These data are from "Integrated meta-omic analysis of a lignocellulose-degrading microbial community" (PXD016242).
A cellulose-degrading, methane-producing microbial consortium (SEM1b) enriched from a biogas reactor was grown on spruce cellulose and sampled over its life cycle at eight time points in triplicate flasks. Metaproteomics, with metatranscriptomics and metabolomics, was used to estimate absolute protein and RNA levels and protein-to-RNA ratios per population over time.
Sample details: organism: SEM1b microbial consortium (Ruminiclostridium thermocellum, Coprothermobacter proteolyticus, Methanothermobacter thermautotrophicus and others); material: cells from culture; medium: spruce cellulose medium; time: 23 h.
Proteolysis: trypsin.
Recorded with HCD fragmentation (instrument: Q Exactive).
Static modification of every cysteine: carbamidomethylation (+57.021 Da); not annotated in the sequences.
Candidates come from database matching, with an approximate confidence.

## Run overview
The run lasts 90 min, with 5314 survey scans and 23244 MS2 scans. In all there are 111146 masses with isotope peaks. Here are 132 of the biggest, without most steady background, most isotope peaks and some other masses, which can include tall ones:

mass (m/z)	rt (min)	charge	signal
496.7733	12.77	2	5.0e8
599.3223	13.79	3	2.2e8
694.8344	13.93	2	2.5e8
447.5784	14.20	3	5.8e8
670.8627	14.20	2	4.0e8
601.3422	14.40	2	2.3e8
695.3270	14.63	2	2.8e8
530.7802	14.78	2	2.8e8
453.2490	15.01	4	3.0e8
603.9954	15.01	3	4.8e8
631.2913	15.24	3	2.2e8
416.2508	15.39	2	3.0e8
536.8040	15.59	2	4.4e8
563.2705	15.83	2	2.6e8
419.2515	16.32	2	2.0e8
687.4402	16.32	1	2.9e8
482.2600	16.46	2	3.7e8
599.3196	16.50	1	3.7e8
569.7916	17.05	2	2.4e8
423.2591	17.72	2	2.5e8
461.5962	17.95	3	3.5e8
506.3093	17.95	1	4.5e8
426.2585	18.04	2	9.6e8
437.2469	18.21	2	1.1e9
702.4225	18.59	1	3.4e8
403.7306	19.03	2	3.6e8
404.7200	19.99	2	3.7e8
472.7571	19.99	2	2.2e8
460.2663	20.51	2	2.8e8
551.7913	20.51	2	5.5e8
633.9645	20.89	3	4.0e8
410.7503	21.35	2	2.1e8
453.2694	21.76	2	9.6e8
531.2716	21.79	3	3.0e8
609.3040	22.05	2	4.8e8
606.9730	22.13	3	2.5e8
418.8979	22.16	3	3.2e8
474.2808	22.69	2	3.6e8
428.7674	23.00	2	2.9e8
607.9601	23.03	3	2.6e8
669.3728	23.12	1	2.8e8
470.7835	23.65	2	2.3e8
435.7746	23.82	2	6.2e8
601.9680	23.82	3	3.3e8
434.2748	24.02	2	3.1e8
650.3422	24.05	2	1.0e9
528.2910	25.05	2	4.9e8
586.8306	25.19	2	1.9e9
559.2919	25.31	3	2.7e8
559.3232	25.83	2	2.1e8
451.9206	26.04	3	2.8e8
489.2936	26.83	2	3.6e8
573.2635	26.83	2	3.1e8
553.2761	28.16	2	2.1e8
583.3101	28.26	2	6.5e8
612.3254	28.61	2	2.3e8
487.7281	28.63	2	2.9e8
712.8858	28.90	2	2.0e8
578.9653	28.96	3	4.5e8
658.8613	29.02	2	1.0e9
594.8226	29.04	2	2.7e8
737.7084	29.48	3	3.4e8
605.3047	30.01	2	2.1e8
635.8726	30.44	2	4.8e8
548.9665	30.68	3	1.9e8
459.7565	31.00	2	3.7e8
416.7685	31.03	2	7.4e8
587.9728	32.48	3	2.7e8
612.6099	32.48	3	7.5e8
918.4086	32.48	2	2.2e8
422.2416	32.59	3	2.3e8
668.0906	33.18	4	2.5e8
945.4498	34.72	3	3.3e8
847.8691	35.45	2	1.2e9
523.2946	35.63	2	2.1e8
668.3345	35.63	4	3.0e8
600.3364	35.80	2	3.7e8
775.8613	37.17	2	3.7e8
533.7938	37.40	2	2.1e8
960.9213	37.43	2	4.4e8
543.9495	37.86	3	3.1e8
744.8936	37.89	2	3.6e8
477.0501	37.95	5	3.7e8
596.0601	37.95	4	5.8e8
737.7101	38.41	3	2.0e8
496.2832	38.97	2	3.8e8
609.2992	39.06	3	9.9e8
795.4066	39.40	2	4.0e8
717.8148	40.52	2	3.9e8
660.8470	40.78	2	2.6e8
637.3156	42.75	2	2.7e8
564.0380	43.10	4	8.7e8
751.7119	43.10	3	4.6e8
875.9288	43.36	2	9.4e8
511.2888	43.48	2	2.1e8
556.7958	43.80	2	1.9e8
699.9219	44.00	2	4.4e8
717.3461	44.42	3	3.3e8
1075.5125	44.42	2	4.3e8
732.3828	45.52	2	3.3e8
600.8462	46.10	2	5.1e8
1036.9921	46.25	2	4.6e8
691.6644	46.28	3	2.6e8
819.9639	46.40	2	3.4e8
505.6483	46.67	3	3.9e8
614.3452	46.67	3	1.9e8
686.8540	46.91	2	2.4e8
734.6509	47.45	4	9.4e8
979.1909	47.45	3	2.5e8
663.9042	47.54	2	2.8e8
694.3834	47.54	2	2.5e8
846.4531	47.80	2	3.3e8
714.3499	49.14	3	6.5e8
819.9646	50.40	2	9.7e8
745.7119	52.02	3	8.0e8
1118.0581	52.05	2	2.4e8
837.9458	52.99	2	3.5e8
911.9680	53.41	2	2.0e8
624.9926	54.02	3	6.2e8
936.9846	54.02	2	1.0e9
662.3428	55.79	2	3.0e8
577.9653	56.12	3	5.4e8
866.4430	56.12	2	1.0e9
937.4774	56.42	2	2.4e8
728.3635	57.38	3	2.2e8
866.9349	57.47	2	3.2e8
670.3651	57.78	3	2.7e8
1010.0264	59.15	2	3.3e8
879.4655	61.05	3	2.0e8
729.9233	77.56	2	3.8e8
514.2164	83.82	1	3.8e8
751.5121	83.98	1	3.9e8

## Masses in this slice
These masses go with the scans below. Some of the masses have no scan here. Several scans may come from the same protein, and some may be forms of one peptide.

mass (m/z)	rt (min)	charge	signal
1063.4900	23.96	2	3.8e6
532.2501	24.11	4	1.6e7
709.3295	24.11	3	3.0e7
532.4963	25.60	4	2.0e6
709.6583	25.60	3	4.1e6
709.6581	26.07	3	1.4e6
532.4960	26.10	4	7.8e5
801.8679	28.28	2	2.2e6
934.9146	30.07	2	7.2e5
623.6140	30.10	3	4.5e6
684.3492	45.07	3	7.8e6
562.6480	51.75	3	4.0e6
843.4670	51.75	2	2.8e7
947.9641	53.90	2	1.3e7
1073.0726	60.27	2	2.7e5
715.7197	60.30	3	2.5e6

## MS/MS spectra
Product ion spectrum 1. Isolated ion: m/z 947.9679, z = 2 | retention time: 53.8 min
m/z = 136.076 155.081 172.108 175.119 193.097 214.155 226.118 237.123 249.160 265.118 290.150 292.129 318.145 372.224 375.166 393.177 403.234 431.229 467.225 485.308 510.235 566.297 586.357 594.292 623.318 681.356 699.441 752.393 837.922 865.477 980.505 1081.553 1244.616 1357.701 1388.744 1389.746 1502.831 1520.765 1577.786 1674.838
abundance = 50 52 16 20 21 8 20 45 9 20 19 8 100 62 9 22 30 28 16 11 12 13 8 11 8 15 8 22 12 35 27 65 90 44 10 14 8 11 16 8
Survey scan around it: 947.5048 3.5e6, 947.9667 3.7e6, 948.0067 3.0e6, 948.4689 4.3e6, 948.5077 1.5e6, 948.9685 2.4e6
Explained peaks: 175.119 is y1 +R | 467.225 is y3 +YE | 681.356 is y5 +TI | 752.393 is y6 +A | 865.477 is y7 +L | 980.505 is y8 +D | 1081.553 is y9 +T | 1244.616 is y10 +Y | 1357.701 is y11 +L | 1520.765 is y12 +Y | 1577.786 is y13 +G | 1674.838 is y14 +P | 837.922 is y14++ | 318.145 is b3 +GYP | 375.166 is b4 +G | 193.097 is a2 | 290.150 is a3 | 155.081 is int(PG) | 431.229 is int(PGYL) | 594.292 is int(PGYLY) | 136.076 is immonium Y
Matches: {"GYPGYLYTDLATIYER": "uncertain", "GYPGYLYTDLATLYER": "uncertain"}
I/L variants: identical fragment masses.
From: V-type ATP synthase beta chain (atpB, A3DHP1, Acetivibrio thermocellus)
Another precursor seems to contribute: TYQLGQDFEILTLPQK, 2+, precursor 947.51. Ions: 265.118 is b2 | 372.224 is y3 | 393.177 is b3 | 485.308 is y4 | 586.357 is y5 | 699.441 is y6 | 1388.744 is y12

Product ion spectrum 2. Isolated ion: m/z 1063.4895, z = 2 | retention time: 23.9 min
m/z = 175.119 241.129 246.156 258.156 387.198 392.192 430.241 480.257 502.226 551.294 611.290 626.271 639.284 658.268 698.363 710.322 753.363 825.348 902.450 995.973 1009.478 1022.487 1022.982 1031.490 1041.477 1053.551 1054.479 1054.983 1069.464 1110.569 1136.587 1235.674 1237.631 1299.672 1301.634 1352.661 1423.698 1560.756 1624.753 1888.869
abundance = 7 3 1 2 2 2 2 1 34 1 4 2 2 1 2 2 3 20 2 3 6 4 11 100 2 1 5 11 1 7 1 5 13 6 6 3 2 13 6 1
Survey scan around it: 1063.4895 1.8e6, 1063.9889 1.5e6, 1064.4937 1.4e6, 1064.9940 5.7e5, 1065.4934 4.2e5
Explained peaks: 175.119 is y1 +R | 246.156 is y2 +A | 480.257 is y4 +AY | 551.294 is y5 +A | 698.363 is y6 +F | 1053.551 is y9 +NQL | 1301.634 is y11 +TM[+15.9949] | 1624.753 is y14 +HAD | 258.156 is b2 +TR | 387.198 is b3 +E | 502.226 is b4 +D | 639.284 is b5 +H | 710.322 is b6 +A | 825.348 is b7 +D | 658.268 is b11++ | 392.192 is y3-NH3 | 1136.587 is y10-CH4SO | 1237.631 is y11-CH4SO | 1352.661 is y12-CH4SO | 1423.698 is y13-CH4SO | 1560.756 is y14-CH4SO | 241.129 is b2-NH3 | 611.290 is a5 | 1031.490 is precursor-CH4SO++ | 1054.479 is precursor-H2O++ | 1054.983 is precursor-NH3++
Matches: {"TREDHADTM[+15.9949]NQLFAAYAR": "secure"}
From: V-type ATP synthase beta chain (atpB, A3DHP1, Acetivibrio thermocellus)

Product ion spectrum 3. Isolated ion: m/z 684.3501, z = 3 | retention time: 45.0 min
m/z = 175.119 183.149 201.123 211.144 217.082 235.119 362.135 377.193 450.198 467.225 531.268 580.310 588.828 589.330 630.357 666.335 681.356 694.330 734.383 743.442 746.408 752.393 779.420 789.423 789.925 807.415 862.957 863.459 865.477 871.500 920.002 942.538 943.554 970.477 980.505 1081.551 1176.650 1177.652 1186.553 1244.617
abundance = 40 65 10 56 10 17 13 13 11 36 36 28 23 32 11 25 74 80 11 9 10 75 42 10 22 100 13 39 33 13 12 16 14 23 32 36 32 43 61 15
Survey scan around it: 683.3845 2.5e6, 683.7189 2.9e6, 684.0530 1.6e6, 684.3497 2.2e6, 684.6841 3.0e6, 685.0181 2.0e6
Explained peaks: 175.119 is y1 +R | 467.225 is y3 +YE | 580.310 is y4 +I | 681.356 is y5 +T | 752.393 is y6 +A | 865.477 is y7 +L | 980.505 is y8 +D | 1081.551 is y9 +T | 1244.617 is y10 +Y | 377.193 is b3 +RGY | 531.268 is b5 +PG | 694.330 is b6 +Y | 807.415 is b7 +L | 970.477 is b8 +Y | 1186.553 is b10 +TD | 450.198 is y3-NH3 | 734.383 is y6-H2O | 666.335 is a6 | 779.420 is a7 | 217.082 is int(TD)
Matches: {"RGYPGYLYTDLATIYER": "uncertain", "RGYPGYLYTDLATLYER": "uncertain"}
I/L variants: identical fragment masses.
From: V-type ATP synthase beta chain (atpB, A3DHP1, Acetivibrio thermocellus)

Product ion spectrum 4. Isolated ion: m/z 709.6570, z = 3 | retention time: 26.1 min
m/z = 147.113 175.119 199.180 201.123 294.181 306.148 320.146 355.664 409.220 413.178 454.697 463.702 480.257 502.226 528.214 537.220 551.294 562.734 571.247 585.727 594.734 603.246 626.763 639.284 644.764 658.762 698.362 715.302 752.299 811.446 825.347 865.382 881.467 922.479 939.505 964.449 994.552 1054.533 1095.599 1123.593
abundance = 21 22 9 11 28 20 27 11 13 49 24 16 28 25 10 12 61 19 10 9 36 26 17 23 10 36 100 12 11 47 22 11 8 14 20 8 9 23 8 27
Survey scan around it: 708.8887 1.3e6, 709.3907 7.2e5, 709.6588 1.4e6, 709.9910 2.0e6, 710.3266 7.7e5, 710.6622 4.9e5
Relative to scan 2, this peptide measures about 0.98 Da heavier. Shared peaks include that scan's b4, b5, b7, y1, y4, y5 and y6. Moved by the same mass, divided by the ion's charge: that scan's b11++ to 658.762, y9 to 1054.533.
Explained peaks: 175.119 is y1 +R | 409.220 is y3 +YA | 480.257 is y4 +A | 551.294 is y5 +A | 698.362 is y6 +F | 811.446 is y7 +L | 939.505 is y8 +Q | 1054.533 is y9 +N[+0.9840] | 502.226 is b4 | 639.284 is b5 +H | 320.146 is b5++ | 355.664 is b6++ +A | 825.347 is b7 +D | 413.178 is b7++ | 463.702 is b8++ +T | 537.220 is b9++ +M[+15.9949] | 594.734 is b10++ +N[+0.9840] | 658.762 is b11++ +Q | 715.302 is b12++ +L | 922.479 is y8-NH3 | 454.697 is b8-H2O++ | 528.214 is b9-H2O++ | 585.727 is b10-H2O++
Matches: {"TREDHADTM[+15.9949]N[+0.9840]QLFAAYAR": "secure"}
From: V-type ATP synthase beta chain (atpB, A3DHP1, Acetivibrio thermocellus)

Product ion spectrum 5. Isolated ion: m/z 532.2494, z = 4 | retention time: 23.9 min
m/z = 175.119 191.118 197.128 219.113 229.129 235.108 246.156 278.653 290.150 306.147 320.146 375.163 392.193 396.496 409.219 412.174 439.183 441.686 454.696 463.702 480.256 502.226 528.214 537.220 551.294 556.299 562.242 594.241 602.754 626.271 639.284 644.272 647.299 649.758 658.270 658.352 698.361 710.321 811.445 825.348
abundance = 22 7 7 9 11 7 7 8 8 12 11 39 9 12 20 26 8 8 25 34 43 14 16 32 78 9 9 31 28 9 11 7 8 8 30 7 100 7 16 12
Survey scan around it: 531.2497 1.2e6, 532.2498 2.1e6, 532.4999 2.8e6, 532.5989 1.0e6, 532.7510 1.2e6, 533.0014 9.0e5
The same neutral mass as scan 2, in a different charge state and at about the same time. Shared peaks include scan 2's b6, b7, b11++, y1, y2, y4, y5 and y6.
Explained peaks: 175.119 is y1 +R | 246.156 is y2 +A | 409.219 is y3 +Y | 480.256 is y4 +A | 551.294 is y5 +A | 698.361 is y6 +F | 811.445 is y7 +L | 502.226 is b4 | 639.284 is b5 +H | 320.146 is b5++ | 710.321 is b6 +A | 825.348 is b7 +D | 463.702 is b8++ +T | 537.220 is b9++ +M[+15.9949] | 594.241 is b10++ +N | 396.496 is b10+++ | 658.270 is b11++ +Q | 439.183 is b11+++ | 229.129 is y2-NH3 | 392.193 is y3-NH3 | 454.696 is b8-H2O++ | 528.214 is b9-H2O++ | 649.758 is b11-NH3++ | 191.118 is int(FA-CO) | 219.113 is int(FA) | 235.108 is int(AY) | 290.150 is int(FAA) | 306.147 is int(AAY)
Matches: {"TREDHADTM[+15.9949]NQLFAAYAR": "secure"}
From: V-type ATP synthase beta chain (atpB, A3DHP1, Acetivibrio thermocellus)

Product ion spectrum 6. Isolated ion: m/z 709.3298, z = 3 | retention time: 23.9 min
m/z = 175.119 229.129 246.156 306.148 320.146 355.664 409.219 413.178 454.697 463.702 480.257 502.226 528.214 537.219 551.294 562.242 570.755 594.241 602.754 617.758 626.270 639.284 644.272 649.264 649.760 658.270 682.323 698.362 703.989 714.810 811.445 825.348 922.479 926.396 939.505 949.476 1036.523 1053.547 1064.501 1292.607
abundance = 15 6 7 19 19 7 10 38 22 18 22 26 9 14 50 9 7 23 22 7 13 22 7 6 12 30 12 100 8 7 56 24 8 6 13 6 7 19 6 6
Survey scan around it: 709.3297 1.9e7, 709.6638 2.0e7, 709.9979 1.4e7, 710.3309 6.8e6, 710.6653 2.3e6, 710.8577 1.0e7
The same neutral mass as scan 5, at another charge and at about the same time. Recurring here: scan 5's b11++, y1, y2, y3, y4, y5, y6 and y7.
Explained peaks: 175.119 is y1 +R | 246.156 is y2 +A | 409.219 is y3 +Y | 480.257 is y4 +A | 551.294 is y5 +A | 698.362 is y6 +F | 811.445 is y7 +L | 939.505 is y8 +Q | 1053.547 is y9 +N | 502.226 is b4 | 639.284 is b5 +H | 320.146 is b5++ | 355.664 is b6++ +A | 825.348 is b7 +D | 413.178 is b7++ | 926.396 is b8 +T | 463.702 is b8++ | 537.219 is b9++ +M[+15.9949] | 594.241 is b10++ +N | 658.270 is b11++ +Q | 714.810 is b12++ +L | 229.129 is y2-NH3 | 922.479 is y8-NH3 | 1036.523 is y9-NH3 | 454.697 is b8-H2O++ | 528.214 is b9-H2O++ | 649.264 is b11-H2O++ | 649.760 is b11-NH3++
Matches: {"TREDHADTM[+15.9949]NQLFAAYAR": "secure"}
From: V-type ATP synthase beta chain (atpB, A3DHP1, Acetivibrio thermocellus)

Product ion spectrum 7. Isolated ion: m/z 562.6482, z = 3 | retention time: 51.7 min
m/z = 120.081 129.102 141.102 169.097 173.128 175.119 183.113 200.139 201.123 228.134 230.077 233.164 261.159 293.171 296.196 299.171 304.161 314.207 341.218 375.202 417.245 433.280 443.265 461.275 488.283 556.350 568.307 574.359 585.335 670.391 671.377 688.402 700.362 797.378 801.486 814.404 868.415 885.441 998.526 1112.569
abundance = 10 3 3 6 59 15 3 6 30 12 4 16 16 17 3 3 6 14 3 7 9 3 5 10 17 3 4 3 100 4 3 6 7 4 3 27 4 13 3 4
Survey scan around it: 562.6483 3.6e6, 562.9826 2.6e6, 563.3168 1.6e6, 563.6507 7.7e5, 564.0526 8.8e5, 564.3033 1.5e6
Explained peaks: 175.119 is y1 +R | 304.161 is y2 +E | 417.245 is y3 +I | 488.283 is y4 +A | 585.335 is y5 +P | 293.171 is y5++ | 700.362 is y6 +D | 814.404 is y7 +N | 885.441 is y8 +A | 998.526 is y9 +L | 1112.569 is y10 +N | 201.123 is b2 +TV | 314.207 is b3 +L | 461.275 is b4 +F | 574.359 is b5 +I | 688.402 is b6 +N | 801.486 is b7 +L | 568.307 is y5-NH3 | 797.378 is y7-NH3 | 868.415 is y8-NH3 | 183.113 is b2-H2O | 296.196 is b3-H2O | 443.265 is b4-H2O | 556.350 is b5-H2O | 670.391 is b6-H2O | 671.377 is b6-NH3 | 173.128 is a2 | 433.280 is a4 | 141.102 is int(PA-CO) | 169.097 is int(PA) | 200.139 is int(IN-CO) | 228.134 is int(IN) | 230.077 is int(ND) | 233.164 is int(LF-CO) | 261.159 is int(LF) | 299.171 is int(NLA) | 341.218 is int(INL) | 375.202 is int(FIN) | 120.081 is immonium F
Matches: {"TVLFINLANDPAIER": "secure"}
From: V-type ATP synthase beta chain (atpB, A3DHP1, Acetivibrio thermocellus)

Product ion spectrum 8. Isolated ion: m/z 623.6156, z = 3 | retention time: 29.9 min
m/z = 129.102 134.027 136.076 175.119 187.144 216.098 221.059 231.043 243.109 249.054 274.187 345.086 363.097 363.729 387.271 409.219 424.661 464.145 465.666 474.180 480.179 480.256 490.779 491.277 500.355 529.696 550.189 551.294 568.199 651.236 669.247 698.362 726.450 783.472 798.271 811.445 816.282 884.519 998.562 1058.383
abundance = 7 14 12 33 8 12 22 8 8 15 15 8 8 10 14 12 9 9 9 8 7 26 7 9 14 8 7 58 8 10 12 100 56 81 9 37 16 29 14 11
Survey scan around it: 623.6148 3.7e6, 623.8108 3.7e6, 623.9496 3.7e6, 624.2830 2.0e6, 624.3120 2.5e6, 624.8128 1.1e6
Against scan 2, the neutral mass is about 257.14 Da lighter. Recurring here: scan 2's y1, y4, y5 and y6. Shifted by that mass, divided by the ion's charge: that scan's b7 to 568.199 (b5 here), b11++ to 529.696 (b9++ here).
Explained peaks: 175.119 is y1 +R | 409.219 is y3 +YA | 480.256 is y4 +A | 551.294 is y5 +A | 698.362 is y6 +F | 811.445 is y7 +L | 568.199 is b5 | 669.247 is b6 +T | 816.282 is b7 +M[+15.9949] | 465.666 is b8++ +N | 1058.383 is b9 +Q | 529.696 is b9++ | 550.189 is b5-H2O | 651.236 is b6-H2O | 798.271 is b7-H2O | 243.109 is int(NQ) | 136.076 is immonium Y
Matches: {"EDHADTM[+15.9949]NQLFAAYAR": "secure"}
From: V-type ATP synthase beta chain (atpB, A3DHP1, Acetivibrio thermocellus)

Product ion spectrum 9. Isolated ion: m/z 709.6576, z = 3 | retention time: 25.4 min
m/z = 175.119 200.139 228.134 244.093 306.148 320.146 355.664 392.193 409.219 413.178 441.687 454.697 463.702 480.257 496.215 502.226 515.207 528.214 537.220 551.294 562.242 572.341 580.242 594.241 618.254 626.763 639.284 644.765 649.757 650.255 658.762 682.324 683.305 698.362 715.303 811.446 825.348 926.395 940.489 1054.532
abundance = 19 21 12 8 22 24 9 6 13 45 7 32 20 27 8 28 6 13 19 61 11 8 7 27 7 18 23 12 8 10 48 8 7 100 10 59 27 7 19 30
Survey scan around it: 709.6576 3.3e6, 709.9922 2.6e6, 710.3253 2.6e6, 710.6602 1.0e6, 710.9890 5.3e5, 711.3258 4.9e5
Same precursor as scan 4. A modification may sit on another residue here, which would move the fragments between the two sites. Shared peaks include scan 4's b12++, y1, y3, y4, y5, y6, y7 and y9.
Explained peaks: 175.119 is y1 +R | 409.219 is y3 +YA | 480.257 is y4 +A | 551.294 is y5 +A | 698.362 is y6 +F | 811.446 is y7 +L | 940.489 is y8 +Q[+0.9840] | 1054.532 is y9 +N | 502.226 is b4 | 639.284 is b5 +H | 320.146 is b5++ | 355.664 is b6++ +A | 825.348 is b7 +D | 413.178 is b7++ | 926.395 is b8 +T | 463.702 is b8++ | 537.220 is b9++ +M[+15.9949] | 594.241 is b10++ +N | 658.762 is b11++ +Q[+0.9840] | 715.303 is b12++ +L | 392.193 is y3-NH3 | 454.697 is b8-H2O++ | 528.214 is b9-H2O++ | 649.757 is b11-H2O++ | 650.255 is b11-NH3++ | 244.093 is int(NQ[+0.9840])
Matches: {"TREDHADTM[+15.9949]NQ[+0.9840]LFAAYAR": "secure"}
From: V-type ATP synthase beta chain (atpB, A3DHP1, Acetivibrio thermocellus)

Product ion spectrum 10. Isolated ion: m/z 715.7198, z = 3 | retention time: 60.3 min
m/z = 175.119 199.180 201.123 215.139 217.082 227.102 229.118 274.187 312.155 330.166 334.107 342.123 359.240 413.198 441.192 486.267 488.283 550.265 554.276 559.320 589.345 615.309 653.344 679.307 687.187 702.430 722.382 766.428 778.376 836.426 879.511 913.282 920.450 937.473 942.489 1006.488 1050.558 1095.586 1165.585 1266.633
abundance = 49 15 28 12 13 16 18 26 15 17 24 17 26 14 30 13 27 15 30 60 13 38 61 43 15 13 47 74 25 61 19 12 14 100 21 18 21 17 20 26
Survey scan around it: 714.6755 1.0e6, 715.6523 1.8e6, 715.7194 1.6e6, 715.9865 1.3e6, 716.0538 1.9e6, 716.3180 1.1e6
Explained peaks: 175.119 is y1 +R | 359.240 is y3 +AL | 488.283 is y4 +E | 559.320 is y5 +A | 722.382 is y6 +Y | 836.426 is y7 +N | 937.473 is y8 +T | 1050.558 is y9 +I | 1165.585 is y10 +D | 1266.633 is y11 +T | 342.123 is b3 +GM[+15.9949]H | 441.192 is b4 +V | 554.276 is b5 +L | 653.344 is b6 +V | 766.428 is b7 +I | 879.511 is b8 +I | 1095.586 is b10 +TD | 920.450 is y8-NH3 | 589.345 is b6-CH4SO | 702.430 is b7-CH4SO | 413.198 is a4 | 201.123 is int(DI-CO) | 215.139 is int(IT) | 217.082 is int(TD) | 229.118 is int(DI) | 312.155 is int(ITD-H2O) | 330.166 is int(ITD)
Matches: {"GM[+15.9949]HVLVIITDITNYAEALR": "secure"}
From: V-type ATP synthase beta chain (atpB, A3DHP1, Acetivibrio thermocellus)

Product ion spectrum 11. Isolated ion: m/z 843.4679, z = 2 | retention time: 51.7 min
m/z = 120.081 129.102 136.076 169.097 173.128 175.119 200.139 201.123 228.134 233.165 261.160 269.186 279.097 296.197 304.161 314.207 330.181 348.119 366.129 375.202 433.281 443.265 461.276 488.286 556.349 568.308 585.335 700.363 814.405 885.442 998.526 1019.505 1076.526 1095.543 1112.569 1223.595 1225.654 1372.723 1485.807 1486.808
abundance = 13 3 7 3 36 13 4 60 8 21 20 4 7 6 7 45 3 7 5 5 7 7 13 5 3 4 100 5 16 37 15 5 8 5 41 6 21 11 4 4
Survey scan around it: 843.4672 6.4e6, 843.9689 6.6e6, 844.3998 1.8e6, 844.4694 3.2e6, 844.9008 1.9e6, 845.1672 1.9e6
The same neutral mass as scan 7, at another charge and at about the same time. Shared peaks include scan 7's y2, y4, y5, y6, y7, y8, y9 and y10.
Explained peaks: 175.119 is y1 +R | 304.161 is y2 +E | 488.286 is y4 +AI | 585.335 is y5 +P | 700.363 is y6 +D | 814.405 is y7 +N | 885.442 is y8 +A | 998.526 is y9 +L | 1112.569 is y10 +N | 1225.654 is y11 +I | 1372.723 is y12 +F | 1485.807 is y13 +L | 201.123 is b2 +TV | 314.207 is b3 +L | 461.276 is b4 +F | 568.308 is y5-NH3 | 1095.543 is y10-NH3 | 296.197 is b3-H2O | 443.265 is b4-H2O | 556.349 is b5-H2O | 173.128 is a2 | 433.281 is a4 | 169.097 is int(PA) | 200.139 is int(IN-CO) | 228.134 is int(IN) | 233.165 is int(LF-CO) | 261.160 is int(LF) | 375.202 is int(FIN) | 120.081 is immonium F | 1486.808 is y13 13C
Matches: {"TVLFINLANDPAIER": "secure"}
From: V-type ATP synthase beta chain (atpB, A3DHP1, Acetivibrio thermocellus)

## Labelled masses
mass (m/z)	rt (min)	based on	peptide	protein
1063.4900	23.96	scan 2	TREDHADTM[+15.9949]NQLFAAYAR	atpB
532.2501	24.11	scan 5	TREDHADTM[+15.9949]NQLFAAYAR	atpB
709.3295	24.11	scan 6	TREDHADTM[+15.9949]NQLFAAYAR	atpB
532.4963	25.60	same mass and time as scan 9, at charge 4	TREDHADTM[+15.9949]NQ[+0.9840]LFAAYAR	atpB
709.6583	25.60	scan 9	TREDHADTM[+15.9949]NQ[+0.9840]LFAAYAR	atpB
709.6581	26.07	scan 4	TREDHADTM[+15.9949]N[+0.9840]QLFAAYAR	atpB
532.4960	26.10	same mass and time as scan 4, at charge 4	TREDHADTM[+15.9949]N[+0.9840]QLFAAYAR	atpB
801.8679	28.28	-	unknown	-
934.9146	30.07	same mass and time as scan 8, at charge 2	EDHADTM[+15.9949]NQLFAAYAR	atpB
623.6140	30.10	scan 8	EDHADTM[+15.9949]NQLFAAYAR	atpB
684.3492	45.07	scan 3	RGYPGYLYTDLATIYER (I or L uncertain)	atpB
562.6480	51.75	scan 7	TVLFINLANDPAIER	atpB
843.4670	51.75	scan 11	TVLFINLANDPAIER	atpB
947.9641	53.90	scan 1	GYPGYLYTDLATIYER (I or L uncertain)	atpB
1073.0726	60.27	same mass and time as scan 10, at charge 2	GM[+15.9949]HVLVIITDITNYAEALR	atpB
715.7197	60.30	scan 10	GM[+15.9949]HVLVIITDITNYAEALR	atpB

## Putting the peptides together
- Scans 1, 2, 3, 4, 5, 6, 7, 8, 9, 10 and 11: 6 peptides of V-type ATP synthase beta chain (atpB, A3DHP1, Acetivibrio thermocellus). These scans cover residues 207-221, 240-258, 271-287 and 361-378 of its 460 residues.